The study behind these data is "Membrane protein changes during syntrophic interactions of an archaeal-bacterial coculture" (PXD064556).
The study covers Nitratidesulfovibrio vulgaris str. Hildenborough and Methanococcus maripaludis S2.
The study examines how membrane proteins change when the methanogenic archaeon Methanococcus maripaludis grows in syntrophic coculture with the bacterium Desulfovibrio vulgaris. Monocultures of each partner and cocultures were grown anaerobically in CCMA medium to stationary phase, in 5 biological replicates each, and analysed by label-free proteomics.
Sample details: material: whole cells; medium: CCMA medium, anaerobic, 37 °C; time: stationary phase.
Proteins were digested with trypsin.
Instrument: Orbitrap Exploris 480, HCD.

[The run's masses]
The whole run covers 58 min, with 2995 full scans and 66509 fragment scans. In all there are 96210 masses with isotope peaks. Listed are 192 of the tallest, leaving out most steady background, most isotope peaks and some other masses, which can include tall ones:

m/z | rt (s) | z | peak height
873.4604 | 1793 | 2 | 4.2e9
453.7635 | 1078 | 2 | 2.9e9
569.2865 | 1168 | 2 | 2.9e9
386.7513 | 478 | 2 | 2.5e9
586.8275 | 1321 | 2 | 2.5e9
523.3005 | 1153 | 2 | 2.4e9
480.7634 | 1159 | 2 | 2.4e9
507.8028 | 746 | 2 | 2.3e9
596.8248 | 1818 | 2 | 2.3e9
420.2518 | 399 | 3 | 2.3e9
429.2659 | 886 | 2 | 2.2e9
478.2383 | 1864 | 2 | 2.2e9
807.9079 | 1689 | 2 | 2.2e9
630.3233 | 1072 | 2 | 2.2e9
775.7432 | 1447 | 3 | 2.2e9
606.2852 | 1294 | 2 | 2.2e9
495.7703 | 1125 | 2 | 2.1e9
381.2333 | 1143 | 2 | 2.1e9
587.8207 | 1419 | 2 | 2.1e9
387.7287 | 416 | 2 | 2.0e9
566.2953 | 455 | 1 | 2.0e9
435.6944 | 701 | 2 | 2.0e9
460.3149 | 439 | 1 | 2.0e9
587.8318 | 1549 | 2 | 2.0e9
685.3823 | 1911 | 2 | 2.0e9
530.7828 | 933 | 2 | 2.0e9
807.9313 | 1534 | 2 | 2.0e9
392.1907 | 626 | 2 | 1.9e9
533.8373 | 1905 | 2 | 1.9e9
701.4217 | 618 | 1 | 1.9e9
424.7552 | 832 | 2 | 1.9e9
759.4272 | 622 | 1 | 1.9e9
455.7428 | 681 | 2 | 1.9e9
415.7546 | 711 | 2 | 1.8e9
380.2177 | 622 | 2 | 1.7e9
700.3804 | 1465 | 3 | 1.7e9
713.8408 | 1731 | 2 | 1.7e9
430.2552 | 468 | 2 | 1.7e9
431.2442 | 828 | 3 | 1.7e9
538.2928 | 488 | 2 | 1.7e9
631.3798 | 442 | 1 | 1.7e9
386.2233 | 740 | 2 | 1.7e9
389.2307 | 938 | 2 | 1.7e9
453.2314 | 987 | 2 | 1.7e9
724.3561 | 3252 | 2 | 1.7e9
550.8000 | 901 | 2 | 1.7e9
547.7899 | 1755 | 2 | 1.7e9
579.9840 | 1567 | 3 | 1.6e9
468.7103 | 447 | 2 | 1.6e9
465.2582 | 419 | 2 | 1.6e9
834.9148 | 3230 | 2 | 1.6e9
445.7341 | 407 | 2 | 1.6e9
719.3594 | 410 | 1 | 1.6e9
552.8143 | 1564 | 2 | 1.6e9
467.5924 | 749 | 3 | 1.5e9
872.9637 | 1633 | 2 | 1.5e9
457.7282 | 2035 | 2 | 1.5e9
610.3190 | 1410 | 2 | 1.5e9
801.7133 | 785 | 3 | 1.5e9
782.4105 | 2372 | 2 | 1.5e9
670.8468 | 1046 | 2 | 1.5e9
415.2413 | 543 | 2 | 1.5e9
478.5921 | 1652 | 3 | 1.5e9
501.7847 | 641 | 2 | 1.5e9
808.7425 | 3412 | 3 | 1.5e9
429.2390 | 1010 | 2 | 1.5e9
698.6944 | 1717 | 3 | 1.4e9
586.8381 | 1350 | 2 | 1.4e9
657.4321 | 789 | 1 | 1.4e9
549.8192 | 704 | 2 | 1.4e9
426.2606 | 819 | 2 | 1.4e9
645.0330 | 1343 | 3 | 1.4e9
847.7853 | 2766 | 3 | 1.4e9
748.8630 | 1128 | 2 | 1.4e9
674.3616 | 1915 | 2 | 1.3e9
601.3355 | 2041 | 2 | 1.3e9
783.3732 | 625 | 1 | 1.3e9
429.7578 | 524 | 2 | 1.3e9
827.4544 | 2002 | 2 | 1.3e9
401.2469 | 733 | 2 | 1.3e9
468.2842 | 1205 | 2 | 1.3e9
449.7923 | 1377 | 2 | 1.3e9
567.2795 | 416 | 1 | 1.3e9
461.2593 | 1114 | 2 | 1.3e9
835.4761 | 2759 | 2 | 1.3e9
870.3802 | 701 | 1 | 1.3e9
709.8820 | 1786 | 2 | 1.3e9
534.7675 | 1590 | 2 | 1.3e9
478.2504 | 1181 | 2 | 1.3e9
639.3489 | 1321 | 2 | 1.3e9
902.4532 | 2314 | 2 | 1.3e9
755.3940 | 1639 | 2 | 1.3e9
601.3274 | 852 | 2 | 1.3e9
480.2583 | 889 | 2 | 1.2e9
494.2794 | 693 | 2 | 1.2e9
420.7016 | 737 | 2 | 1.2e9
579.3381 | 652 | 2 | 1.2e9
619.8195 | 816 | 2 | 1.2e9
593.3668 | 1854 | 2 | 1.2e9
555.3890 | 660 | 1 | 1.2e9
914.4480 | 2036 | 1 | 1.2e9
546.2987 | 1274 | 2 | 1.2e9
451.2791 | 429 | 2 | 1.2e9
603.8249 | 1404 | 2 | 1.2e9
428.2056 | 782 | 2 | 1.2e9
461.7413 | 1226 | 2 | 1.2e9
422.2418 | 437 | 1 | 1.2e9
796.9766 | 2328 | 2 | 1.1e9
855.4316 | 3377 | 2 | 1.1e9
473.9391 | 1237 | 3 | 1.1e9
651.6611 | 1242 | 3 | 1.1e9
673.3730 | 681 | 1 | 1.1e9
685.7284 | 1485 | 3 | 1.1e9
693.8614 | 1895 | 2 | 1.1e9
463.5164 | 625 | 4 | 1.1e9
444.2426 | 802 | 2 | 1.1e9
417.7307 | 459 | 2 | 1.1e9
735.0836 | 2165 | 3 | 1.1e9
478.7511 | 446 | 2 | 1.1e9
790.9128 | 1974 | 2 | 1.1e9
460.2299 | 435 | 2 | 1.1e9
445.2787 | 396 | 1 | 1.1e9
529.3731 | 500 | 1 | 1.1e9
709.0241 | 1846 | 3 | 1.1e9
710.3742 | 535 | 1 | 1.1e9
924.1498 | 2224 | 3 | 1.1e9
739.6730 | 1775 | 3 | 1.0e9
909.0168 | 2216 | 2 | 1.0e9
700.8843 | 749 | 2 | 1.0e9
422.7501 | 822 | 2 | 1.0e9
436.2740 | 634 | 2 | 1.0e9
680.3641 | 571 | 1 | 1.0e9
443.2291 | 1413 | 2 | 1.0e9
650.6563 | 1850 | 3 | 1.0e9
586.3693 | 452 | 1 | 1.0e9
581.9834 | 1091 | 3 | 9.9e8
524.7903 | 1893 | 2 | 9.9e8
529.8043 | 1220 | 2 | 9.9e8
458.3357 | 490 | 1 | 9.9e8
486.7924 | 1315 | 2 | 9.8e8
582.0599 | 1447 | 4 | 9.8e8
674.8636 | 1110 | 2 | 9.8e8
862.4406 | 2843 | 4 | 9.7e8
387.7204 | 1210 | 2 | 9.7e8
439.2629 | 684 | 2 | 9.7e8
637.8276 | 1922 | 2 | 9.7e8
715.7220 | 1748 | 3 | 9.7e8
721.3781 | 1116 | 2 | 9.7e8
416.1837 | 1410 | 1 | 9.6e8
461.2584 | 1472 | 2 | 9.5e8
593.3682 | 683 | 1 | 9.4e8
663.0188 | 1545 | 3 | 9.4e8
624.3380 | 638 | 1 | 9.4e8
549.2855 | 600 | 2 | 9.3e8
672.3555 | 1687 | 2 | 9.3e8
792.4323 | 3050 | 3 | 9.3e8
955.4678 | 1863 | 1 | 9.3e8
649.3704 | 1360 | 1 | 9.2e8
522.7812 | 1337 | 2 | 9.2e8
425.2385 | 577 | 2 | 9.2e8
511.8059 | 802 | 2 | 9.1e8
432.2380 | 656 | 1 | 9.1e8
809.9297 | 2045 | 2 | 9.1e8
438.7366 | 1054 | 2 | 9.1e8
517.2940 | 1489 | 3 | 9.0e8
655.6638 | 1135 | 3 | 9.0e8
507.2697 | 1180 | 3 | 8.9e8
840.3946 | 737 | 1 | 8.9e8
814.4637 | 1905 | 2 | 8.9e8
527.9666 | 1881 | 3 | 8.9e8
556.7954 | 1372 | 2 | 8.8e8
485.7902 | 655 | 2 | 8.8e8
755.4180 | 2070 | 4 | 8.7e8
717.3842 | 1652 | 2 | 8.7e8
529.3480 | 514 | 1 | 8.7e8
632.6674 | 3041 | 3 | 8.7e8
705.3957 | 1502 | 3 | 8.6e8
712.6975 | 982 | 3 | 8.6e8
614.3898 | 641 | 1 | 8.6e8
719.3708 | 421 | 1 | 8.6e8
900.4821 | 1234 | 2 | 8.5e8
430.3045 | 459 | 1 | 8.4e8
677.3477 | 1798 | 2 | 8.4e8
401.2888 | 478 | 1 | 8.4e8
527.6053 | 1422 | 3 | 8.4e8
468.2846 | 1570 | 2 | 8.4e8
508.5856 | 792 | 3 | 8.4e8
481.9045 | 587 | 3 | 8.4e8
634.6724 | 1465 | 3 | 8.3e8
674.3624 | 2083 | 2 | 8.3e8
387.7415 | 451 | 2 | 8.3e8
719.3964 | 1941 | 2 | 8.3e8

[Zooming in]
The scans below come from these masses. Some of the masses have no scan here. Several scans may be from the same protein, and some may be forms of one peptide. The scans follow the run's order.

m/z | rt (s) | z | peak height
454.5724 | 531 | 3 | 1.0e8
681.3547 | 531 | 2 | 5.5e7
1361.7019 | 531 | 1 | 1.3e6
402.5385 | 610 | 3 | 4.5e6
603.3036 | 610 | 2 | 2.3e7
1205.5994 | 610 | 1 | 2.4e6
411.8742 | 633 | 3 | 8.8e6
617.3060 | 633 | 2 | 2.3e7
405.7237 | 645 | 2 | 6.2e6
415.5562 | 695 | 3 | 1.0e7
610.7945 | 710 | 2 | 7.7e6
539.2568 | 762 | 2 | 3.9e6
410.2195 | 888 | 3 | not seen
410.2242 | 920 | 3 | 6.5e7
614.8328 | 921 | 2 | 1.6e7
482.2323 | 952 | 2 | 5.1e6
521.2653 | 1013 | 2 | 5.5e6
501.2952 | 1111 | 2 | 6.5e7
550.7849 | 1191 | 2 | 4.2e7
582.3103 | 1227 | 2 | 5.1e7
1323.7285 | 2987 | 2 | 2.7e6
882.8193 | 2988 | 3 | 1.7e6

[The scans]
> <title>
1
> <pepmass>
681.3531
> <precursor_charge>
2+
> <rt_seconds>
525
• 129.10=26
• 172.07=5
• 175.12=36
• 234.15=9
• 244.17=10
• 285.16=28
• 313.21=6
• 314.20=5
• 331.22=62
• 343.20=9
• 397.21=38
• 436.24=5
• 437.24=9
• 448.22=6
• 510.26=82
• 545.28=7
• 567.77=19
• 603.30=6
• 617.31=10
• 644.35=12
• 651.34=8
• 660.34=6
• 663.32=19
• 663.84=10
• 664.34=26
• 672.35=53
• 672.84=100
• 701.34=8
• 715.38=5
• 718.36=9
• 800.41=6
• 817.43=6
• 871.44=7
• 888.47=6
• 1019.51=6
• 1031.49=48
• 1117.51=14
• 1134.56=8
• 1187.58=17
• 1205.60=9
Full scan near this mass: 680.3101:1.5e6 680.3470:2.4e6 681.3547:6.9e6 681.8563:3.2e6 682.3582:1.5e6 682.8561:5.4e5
Peak annotations: 175.12 y1; 285.16 internal VAN; 313.21 y2-H2O; 314.20 y2-NH3; 331.22 y2; 343.20 b3; 510.26 y9 2+; 545.28 b5; 567.77 y10 2+; 617.31 y11 2+; 644.35 b6; 672.35 parent-H2O 2+; 672.84 parent-NH3 2+; 701.34 y6-NH3; 715.38 b7; 718.36 y6; 800.41 y7-NH3; 817.43 y7; 871.44 y8-NH3; 888.47 y8; 1019.51 y9; 1031.49 b10; 1117.51 y10-NH3; 1187.58 b11
Candidates:
1) KVDMAVANSDRR | 0.99
Source protein: Small ribosomal subunit protein uS19 (rpsS, Q72CH6, Nitratidesulfovibrio vulgaris)

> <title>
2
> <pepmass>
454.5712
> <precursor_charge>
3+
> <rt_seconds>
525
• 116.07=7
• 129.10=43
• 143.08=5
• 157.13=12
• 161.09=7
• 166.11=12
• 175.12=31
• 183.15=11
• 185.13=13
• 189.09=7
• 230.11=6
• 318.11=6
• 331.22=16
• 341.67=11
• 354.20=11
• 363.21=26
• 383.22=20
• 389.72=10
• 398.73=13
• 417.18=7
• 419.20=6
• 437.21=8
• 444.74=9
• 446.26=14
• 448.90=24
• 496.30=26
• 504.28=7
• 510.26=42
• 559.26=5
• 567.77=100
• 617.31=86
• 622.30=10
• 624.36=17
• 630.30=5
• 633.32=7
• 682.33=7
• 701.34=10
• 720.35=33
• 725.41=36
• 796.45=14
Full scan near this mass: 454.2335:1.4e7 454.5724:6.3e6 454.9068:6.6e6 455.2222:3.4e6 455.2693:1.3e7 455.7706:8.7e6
Same neutral mass as scan 1, at another charge and at about the same time. The peaks in common include scan 1's y1, y2, y9 2+, y10 2+ and y11 2+.
Peak annotations: 166.11 y2 2+; 175.12 y1; 318.11 internal DMA; 331.22 y2; 417.18 internal VDMA; 444.74 y8 2+; 448.90 parent-NH3 3+; 510.26 y9 2+; 559.26 y10-NH3 2+; 567.77 y10 2+; 617.31 y11 2+; 630.30 y5-NH3; 701.34 y6-NH3
Candidates:
1) KVDMAVANSDRR | 0.99
Source protein: Small ribosomal subunit protein uS19 (rpsS, Q72CH6, Nitratidesulfovibrio vulgaris)
Probably mixed in: LATQIAHR, 2+, precursor 455.27. Ions: 185.13 b2; 383.22 y3; 496.30 y4; 624.36 y5; 725.41 y6; 796.45 y7

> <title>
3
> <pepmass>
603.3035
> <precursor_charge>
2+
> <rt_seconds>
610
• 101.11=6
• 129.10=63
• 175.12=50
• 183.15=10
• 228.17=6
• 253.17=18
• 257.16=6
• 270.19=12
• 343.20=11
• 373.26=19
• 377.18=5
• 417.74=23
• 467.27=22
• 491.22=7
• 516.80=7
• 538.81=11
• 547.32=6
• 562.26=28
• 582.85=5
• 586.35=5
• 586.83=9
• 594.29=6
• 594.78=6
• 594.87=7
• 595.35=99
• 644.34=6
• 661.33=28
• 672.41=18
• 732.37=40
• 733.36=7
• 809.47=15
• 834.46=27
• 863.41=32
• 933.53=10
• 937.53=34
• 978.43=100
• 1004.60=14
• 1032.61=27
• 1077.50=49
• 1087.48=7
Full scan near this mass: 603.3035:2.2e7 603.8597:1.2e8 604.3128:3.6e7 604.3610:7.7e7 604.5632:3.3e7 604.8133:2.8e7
Against scan 1, this peptide measures about 156.10 Da lighter. Recurring here: scan 1's b3, b6 and y1. Shifted by that mass: scan 1's y6 to 562.26 (y5 here), y7 to 661.33 (y6 here), y8 to 732.37 (y7 here), y9 to 863.41 (y8 here).
Peak annotations: 101.11 a1; 175.12 y1; 228.17 b2; 343.20 b3; 377.18 y3; 491.22 y4; 562.26 y5; 594.29 parent-H2O 2+; 644.34 b6; 661.33 y6; 732.37 y7; 863.41 y8; 978.43 y9; 1077.50 y10
Candidates:
1) KVDMAVANSDR | 0.99
Source protein: Small ribosomal subunit protein uS19 (rpsS, Q72CH6, Nitratidesulfovibrio vulgaris)

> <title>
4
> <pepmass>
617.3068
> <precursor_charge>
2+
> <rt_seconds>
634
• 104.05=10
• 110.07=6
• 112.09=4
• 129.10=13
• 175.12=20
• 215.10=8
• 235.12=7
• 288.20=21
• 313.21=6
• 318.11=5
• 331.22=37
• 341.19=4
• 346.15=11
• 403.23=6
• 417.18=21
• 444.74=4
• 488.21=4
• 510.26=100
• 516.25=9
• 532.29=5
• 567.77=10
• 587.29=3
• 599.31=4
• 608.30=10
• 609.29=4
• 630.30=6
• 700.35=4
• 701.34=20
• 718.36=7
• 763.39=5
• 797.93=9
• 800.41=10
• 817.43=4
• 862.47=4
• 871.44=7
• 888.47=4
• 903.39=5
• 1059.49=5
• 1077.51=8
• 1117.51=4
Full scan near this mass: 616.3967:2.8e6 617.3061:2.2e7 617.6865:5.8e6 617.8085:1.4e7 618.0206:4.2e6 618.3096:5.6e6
Against scan 1, this peptide measures about 128.09 Da lighter. Recurring here: that scan's y1, y2, y6, y7, y8, y9 2+ and y10 2+. Shifted by that mass: that scan's b3 to 215.10 (b2 here), b5 to 417.18 (b4 here), b6 to 516.25 (b5 here), b7 to 587.29 (b6 here), b10 to 903.39 (b9 here).
Peak annotations: 104.05 imm M; 112.09 imm R-NH3; 175.12 y1; 215.10 b2; 313.21 y2-H2O; 318.11 internal DMA; 331.22 y2; 346.15 b3; 417.18 b4; 444.74 y8 2+; 510.26 y9 2+; 516.25 b5; 567.77 y10 2+; 587.29 b6; 608.30 parent-H2O 2+; 630.30 y5-NH3; 700.35 y6-H2O; 701.34 b7; 718.36 y6; 800.41 y7-NH3; 817.43 y7; 871.44 y8-NH3; 888.47 y8; 903.39 b9; 1059.49 b10; 1117.51 y10-NH3
Candidates:
1) VDMAVANSDRR | 0.99
Source protein: Small ribosomal subunit protein uS19 (rpsS, Q72CH6, Nitratidesulfovibrio vulgaris)

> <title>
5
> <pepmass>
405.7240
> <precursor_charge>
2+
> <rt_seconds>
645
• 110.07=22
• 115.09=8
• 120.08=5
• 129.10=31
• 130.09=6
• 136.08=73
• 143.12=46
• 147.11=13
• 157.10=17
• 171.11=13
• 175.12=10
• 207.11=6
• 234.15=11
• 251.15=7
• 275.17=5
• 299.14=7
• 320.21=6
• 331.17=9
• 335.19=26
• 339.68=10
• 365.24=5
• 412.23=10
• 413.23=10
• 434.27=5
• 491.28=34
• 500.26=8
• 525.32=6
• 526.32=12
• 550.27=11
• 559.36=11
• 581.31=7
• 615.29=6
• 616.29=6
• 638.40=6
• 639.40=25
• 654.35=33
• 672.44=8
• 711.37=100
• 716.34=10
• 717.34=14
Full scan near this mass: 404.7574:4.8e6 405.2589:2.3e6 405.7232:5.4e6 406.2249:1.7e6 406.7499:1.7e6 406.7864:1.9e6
Peak annotations: 129.10 a2; 130.09 y1-NH3; 136.08 imm Y; 147.11 y1; 157.10 b2; 234.15 y2; 335.19 y3; 434.27 y4; 491.28 y5; 654.35 y6; 711.37 y7
Candidates:
1) VGYGVTSK | 0.99
Source protein: Histidinol-phosphate aminotransferase (hisC, P61003, Methanococcus maripaludis)

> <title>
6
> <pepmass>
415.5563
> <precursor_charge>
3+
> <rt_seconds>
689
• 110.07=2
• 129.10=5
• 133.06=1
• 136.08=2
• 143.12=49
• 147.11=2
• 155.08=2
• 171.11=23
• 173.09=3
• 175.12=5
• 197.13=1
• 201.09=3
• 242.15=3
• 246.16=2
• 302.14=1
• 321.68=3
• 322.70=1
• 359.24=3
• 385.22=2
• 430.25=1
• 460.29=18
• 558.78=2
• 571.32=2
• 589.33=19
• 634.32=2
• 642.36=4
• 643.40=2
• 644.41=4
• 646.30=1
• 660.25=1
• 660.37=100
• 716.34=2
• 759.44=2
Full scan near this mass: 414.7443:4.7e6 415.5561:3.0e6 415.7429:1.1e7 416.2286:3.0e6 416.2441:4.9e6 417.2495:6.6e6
Peak annotations: 110.07 imm H; 129.10 y1-H2O; 147.11 y1; 430.25 b4; 558.78 y10 2+; 716.34 y6
Candidates:
1) KGPFVDGHLM(+15.99)K | 0.90
Source protein: Small ribosomal subunit protein uS19 (rpsS, Q72CH6, Nitratidesulfovibrio vulgaris)
Probably mixed in: AVAETLAR, 2+, precursor 415.74. Ions: 171.11 b2; 175.12 y1; 242.15 b3; 246.16 y2; 359.24 y3; 460.29 y4; 589.33 y5; 660.37 y6; 759.44 y7

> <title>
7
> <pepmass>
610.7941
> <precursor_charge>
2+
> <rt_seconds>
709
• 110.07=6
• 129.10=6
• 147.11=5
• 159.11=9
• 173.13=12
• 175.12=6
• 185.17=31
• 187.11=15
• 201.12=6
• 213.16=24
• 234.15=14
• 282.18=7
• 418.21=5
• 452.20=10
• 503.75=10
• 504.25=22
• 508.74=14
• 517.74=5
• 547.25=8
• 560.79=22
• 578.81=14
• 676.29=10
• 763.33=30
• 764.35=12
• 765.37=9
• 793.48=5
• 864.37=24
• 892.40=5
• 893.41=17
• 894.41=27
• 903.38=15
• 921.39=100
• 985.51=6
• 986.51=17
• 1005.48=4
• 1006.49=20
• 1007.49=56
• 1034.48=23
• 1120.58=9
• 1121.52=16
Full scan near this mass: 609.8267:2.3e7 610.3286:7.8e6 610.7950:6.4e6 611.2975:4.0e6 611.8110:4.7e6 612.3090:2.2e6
Peak annotations: 159.11 a2; 173.13 internal SI-CO; 175.12 y1; 187.11 b2; 201.12 internal SI; 282.18 b3-H2O; 418.21 y3; 452.20 y8-H2O 2+; 508.74 y9-H2O 2+; 517.74 y9 2+; 547.25 y4; 676.29 y5; 763.33 y6; 864.37 y7; 903.38 y8-H2O; 921.39 y8; 1034.48 y9; 1121.52 y10
Candidates:
1) VSIGTSEENER | 0.99
Source protein: Histidinol-phosphate aminotransferase (hisC, P61003, Methanococcus maripaludis)

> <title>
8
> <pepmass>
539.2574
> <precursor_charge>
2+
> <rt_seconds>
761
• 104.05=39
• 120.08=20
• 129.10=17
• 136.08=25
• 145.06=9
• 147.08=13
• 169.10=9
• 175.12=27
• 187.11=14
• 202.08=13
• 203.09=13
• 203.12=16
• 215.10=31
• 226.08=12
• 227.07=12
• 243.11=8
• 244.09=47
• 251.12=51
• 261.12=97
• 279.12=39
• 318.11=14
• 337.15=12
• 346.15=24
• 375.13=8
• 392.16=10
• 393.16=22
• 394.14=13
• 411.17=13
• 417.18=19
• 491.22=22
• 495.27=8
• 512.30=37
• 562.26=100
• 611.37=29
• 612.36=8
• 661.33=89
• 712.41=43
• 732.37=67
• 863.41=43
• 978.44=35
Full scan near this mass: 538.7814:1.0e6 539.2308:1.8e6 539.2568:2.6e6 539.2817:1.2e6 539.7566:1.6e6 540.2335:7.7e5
Relative to scan 3, the neutral mass is about 128.09 Da lighter. Shared peaks include that scan's y1, y4, y5, y6, y7, y8 and y9. Shifted by that mass: scan 3's b3 to 215.10 (b2 here).
Peak annotations: 104.05 imm M; 175.12 y1; 187.11 a2; 202.08 internal NS; 203.09 internal MA; 215.10 b2; 318.11 internal DMA; 346.15 b3; 417.18 b4; 491.22 y4; 562.26 y5; 661.33 y6; 732.37 y7; 863.41 y8; 978.44 y9
Candidates:
1) VDMAVANSDR | 0.99
Source protein: Small ribosomal subunit protein uS19 (rpsS, Q72CH6, Nitratidesulfovibrio vulgaris)

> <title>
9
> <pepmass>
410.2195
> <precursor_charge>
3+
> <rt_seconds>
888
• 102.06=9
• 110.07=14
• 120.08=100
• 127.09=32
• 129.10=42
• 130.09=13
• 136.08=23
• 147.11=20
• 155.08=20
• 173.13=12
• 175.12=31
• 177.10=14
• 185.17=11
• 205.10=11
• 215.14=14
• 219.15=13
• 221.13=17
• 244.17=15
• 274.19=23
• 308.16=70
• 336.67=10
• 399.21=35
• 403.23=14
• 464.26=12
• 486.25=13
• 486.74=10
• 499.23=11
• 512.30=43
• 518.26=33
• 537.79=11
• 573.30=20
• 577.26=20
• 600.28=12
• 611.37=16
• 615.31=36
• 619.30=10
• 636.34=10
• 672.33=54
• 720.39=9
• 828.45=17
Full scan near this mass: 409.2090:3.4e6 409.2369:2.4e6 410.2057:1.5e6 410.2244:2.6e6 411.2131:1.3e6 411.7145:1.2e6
Peak annotations: 110.07 imm H; 120.08 imm F; 127.09 a2; 129.10 y1-H2O; 130.09 y1-NH3; 147.11 y1; 155.08 b2; 464.26 y8 2+; 537.79 y9 2+; 828.45 y7
Candidates:
1) GPFVDGHLMKK | 0.65
2) anything else | 0.35
Source protein: Small ribosomal subunit protein uS19 (rpsS, Q72CH6, Nitratidesulfovibrio vulgaris), if the peptide is right
Probably mixed in: FGPDEVR, 2+, precursor 410.21. Ions: 175.12 y1; 205.10 b2; 274.19 y2; 403.23 y3; 518.26 y4; 615.31 y5; 672.33 y6

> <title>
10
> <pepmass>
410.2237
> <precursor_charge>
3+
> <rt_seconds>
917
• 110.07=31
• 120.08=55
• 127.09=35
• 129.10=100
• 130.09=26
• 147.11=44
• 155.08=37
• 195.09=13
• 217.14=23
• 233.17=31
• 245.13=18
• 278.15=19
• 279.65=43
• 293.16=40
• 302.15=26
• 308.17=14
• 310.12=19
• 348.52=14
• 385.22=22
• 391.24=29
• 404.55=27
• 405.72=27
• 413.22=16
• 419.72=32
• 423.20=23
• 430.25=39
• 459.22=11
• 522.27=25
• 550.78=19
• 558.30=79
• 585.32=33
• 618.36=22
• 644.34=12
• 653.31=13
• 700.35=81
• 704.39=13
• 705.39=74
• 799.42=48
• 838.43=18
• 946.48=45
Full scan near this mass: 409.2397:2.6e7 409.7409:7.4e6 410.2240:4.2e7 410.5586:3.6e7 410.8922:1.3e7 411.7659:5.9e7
Against scan 6, the neutral mass is about 16.00 Da lighter. The peaks in common include scan 6's b4 and y1. Shifted by that mass, divided by the ion's charge: scan 6's y6 to 700.35, y10 2+ to 550.78.
Peak annotations: 110.07 imm H; 120.08 imm F; 127.09 internal GP-CO; 129.10 y1-H2O; 130.09 y1-NH3; 147.11 y1; 155.08 internal GP; 195.09 internal GH; 217.14 internal PF-CO; 245.13 internal PF; 278.15 y2; 293.16 y5 2+; 302.15 internal GPF; 308.17 internal GHL; 310.12 internal DGH; 348.52 y9 3+; 391.24 y3; 404.55 parent-NH3 3+; 413.22 b4-NH3; 419.72 b8 2+; 423.20 internal DGHL; 430.25 b4; 522.27 y9 2+; 550.78 y10 2+; 585.32 y5; 644.34 b6; 653.31 internal PFVDGH; 700.35 y6; 799.42 y7; 838.43 b8; 946.48 y8
Candidates:
1) KGPFVDGHLMK | 0.99
Source protein: Small ribosomal subunit protein uS19 (rpsS, Q72CH6, Nitratidesulfovibrio vulgaris)

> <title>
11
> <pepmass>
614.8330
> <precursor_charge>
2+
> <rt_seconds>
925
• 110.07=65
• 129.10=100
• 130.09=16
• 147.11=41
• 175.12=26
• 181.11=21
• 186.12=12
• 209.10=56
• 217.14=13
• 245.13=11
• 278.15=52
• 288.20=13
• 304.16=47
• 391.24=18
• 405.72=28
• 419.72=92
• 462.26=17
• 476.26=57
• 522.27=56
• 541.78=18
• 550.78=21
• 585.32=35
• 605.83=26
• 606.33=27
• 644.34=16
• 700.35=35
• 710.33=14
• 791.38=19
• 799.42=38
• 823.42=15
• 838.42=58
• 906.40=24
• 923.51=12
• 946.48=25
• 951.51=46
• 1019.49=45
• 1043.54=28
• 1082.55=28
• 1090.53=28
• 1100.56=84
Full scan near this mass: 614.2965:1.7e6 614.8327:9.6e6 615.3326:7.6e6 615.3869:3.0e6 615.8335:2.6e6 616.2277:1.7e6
Same neutral mass as scan 10, at another charge and at about the same time. Recurring here: that scan's y2, y3, y5, y6, y7, y8, y9 2+ and y10 2+.
Peak annotations: 110.07 imm H; 129.10 y1-H2O; 130.09 y1-NH3; 147.11 y1; 186.12 b2; 217.14 internal PF-CO; 245.13 internal PF; 278.15 y2; 391.24 y3; 419.72 b8 2+; 476.26 b9 2+; 522.27 y9 2+; 541.78 b10 2+; 550.78 y10 2+; 585.32 y5; 605.83 parent-H2O 2+; 606.33 parent-H2O 2+ 13C; 644.34 b6; 700.35 y6; 799.42 y7; 838.42 b8; 923.51 a9; 946.48 y8; 951.51 b9; 1043.54 y9; 1082.55 b10; 1100.56 y10
Candidates:
1) KGPFVDGHLMK | 0.99
Source protein: Small ribosomal subunit protein uS19 (rpsS, Q72CH6, Nitratidesulfovibrio vulgaris)
Probably mixed in: HALDAAMVDER, 2+, precursor 614.30. Ions: 175.12 y1; 209.10 b2; 304.16 y2; 710.33 b7; 791.38 y7; 906.40 y8; 1019.49 y9; 1090.53 y10

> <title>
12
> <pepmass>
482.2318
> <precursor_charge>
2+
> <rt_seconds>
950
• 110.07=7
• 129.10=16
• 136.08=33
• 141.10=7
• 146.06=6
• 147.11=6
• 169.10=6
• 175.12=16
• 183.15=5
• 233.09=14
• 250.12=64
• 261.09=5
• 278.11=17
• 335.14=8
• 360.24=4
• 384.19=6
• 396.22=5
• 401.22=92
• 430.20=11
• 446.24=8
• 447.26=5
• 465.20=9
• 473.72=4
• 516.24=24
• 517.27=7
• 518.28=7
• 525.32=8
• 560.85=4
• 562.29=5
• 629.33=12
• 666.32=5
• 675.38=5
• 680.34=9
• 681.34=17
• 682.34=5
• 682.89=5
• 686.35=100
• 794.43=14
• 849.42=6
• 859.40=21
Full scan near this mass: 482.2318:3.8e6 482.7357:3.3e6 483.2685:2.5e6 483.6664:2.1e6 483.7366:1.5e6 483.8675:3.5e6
Peak annotations: 136.08 imm Y; 175.12 y1; 250.12 a2; 261.09 b2-NH3; 278.11 b2; 335.14 b3; 384.19 y3-NH3; 401.22 y3; 473.72 parent-NH3 2+; 516.24 y4; 629.33 y5; 686.35 y6; 849.42 y7
Candidates:
1) NYGIDPER | 0.99
Source protein: Histidinol-phosphate aminotransferase (hisC, P61003, Methanococcus maripaludis)

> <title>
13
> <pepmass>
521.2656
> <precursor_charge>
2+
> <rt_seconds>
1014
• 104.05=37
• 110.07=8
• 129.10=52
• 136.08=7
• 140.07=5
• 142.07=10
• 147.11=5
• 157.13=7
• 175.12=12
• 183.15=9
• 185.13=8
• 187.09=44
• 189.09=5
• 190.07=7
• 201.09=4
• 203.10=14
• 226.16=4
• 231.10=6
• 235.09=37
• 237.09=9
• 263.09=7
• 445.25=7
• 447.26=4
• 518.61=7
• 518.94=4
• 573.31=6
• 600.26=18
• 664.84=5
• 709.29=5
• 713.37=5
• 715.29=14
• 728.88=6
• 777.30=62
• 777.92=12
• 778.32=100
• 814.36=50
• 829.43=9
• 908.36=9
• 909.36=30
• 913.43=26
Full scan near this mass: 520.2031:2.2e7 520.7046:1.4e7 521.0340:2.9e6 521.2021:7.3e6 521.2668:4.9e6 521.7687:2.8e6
Peak annotations: 104.05 imm M; 136.08 imm Y; 175.12 y1; 600.26 y4; 715.29 y5; 814.36 y6; 913.43 y7
Candidates:
1) KVVDYMMR | 0.99
Source protein: Histidinol-phosphate aminotransferase (hisC, P61003, Methanococcus maripaludis)

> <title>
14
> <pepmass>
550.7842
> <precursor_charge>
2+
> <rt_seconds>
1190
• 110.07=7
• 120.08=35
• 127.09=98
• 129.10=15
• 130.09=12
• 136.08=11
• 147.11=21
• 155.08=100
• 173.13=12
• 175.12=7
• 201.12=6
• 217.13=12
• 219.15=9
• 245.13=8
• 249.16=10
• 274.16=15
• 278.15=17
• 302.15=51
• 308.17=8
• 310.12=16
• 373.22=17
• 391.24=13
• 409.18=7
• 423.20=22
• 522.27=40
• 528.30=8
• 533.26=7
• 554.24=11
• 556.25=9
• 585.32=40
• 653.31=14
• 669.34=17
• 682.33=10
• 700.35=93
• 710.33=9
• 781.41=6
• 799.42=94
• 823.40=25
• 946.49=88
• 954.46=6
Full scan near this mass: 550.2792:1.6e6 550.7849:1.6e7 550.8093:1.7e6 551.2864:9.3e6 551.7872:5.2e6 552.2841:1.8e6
Relative to scan 10, the neutral mass is about 128.10 Da lighter. Recurring here: scan 10's y1, y2, y3, y5, y6, y7, y8 and y9 2+. Moved by the same mass: scan 10's b4 to 302.15 (b3 here), b8 to 710.33 (b7 here).
Peak annotations: 110.07 imm H; 120.08 imm F; 127.09 a2; 129.10 y1-H2O; 130.09 y1-NH3; 147.11 y1; 155.08 b2; 217.13 internal PF-CO; 245.13 internal PF; 274.16 a3; 278.15 y2; 302.15 b3; 308.17 internal GHL; 310.12 internal DGH; 391.24 y3; 409.18 internal VDGH; 423.20 internal DGHL; 522.27 y9 2+; 528.30 y4; 585.32 y5; 653.31 internal PFVDGH; 682.33 y6-H2O; 700.35 y6; 710.33 b7; 781.41 y7-H2O; 799.42 y7; 946.49 y8; 954.46 b9
Candidates:
1) GPFVDGHLMK | 0.99
Source protein: Small ribosomal subunit protein uS19 (rpsS, Q72CH6, Nitratidesulfovibrio vulgaris)

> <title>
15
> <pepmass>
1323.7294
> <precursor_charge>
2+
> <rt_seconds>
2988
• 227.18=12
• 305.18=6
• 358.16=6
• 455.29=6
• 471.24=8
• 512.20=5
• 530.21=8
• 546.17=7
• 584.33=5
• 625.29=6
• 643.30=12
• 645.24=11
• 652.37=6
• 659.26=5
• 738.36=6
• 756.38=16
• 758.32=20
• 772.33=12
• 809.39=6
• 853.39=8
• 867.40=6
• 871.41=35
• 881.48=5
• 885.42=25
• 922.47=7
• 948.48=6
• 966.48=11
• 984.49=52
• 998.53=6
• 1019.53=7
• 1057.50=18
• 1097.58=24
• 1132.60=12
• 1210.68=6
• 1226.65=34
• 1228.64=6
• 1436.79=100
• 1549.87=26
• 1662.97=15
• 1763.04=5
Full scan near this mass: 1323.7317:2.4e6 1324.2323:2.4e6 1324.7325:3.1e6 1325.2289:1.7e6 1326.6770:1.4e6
Peak annotations: 227.18 b2; 305.18 y3; 358.16 internal IDE; 455.29 b4; 584.33 b5; 652.37 y6; 756.38 b7; 881.48 y8; 885.42 b8; 966.48 b9-H2O; 984.49 b9; 1097.58 b10; 1226.65 y11; 1436.79 y13; 1549.87 y14; 1662.97 y15
Candidates:
1) ILIDEGDEVIIPIPTFTQYAISAK | 0.99
Source protein: Histidinol-phosphate aminotransferase (hisC, P61003, Methanococcus maripaludis)

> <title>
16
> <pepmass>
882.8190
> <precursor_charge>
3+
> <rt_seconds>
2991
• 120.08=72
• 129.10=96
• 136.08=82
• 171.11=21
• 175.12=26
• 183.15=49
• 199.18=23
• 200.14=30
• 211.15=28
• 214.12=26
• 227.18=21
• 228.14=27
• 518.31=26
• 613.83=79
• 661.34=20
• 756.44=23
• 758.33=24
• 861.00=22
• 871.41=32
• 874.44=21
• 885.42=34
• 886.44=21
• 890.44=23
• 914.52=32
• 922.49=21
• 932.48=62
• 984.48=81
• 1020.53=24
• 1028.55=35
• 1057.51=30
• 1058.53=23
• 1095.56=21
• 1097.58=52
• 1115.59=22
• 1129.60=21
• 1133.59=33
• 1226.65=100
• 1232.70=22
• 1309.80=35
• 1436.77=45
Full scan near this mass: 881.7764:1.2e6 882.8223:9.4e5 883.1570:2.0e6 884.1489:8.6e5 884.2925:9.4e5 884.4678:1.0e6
The same neutral mass as scan 15, in a different charge state and at about the same time. The peaks in common include that scan's b2, b8, b9, b10, y11 and y13.
Peak annotations: 120.08 imm F; 129.10 y1-H2O; 136.08 imm Y; 183.15 internal IP-CO; 199.18 a2; 200.14 y2-H2O; 211.15 internal IP; 227.18 b2; 613.83 y11 2+; 885.42 b8; 984.48 b9; 1028.55 y9; 1097.58 b10; 1129.60 y10; 1226.65 y11; 1436.77 y13
Candidates:
1) ILIDEGDEVIIPIPTFTQYAISAK | 0.90
Source protein: Histidinol-phosphate aminotransferase (hisC, P61003, Methanococcus maripaludis)

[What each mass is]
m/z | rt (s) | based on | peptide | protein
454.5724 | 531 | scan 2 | KVDMAVANSDRR | rpsS
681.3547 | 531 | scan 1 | KVDMAVANSDRR | rpsS
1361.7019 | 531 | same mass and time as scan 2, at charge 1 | KVDMAVANSDRR | rpsS
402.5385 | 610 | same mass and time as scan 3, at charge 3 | KVDMAVANSDR | rpsS
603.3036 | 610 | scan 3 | KVDMAVANSDR | rpsS
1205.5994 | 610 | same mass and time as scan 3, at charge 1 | KVDMAVANSDR | rpsS
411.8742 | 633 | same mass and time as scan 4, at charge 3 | VDMAVANSDRR | rpsS
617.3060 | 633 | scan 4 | VDMAVANSDRR | rpsS
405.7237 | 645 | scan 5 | VGYGVTSK | hisC
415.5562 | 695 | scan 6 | KGPFVDGHLM(+15.99)K | rpsS
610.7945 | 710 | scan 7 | VSIGTSEENER | hisC
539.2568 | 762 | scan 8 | VDMAVANSDR | rpsS
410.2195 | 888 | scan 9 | GPFVDGHLMKK (uncertain) | rpsS, if the peptide is right
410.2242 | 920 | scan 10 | KGPFVDGHLMK | rpsS
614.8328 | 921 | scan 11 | KGPFVDGHLMK | rpsS
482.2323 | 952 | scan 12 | NYGIDPER | hisC
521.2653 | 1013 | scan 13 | KVVDYMMR | hisC
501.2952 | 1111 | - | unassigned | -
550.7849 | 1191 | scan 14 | GPFVDGHLMK | rpsS
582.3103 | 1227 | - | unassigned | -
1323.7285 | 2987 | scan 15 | ILIDEGDEVIIPIPTFTQYAISAK | hisC
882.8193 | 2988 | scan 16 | ILIDEGDEVIIPIPTFTQYAISAK | hisC

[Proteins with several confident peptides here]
- Scans 1, 2, 3, 4, 6, 8, 10, 11 and 14: 6 peptides of Small ribosomal subunit protein uS19 (rpsS, Q72CH6, Nitratidesulfovibrio vulgaris). These scans cover residues 7-29 of its 93 residues. Scan 9 may belong here too.
- Scans 5, 7, 12, 13, 15 and 16: 5 peptides of Histidinol-phosphate aminotransferase (hisC, P61003, Methanococcus maripaludis). These scans cover residues 29-36, 107-130, 237-252 and 351-361 of its 371 residues.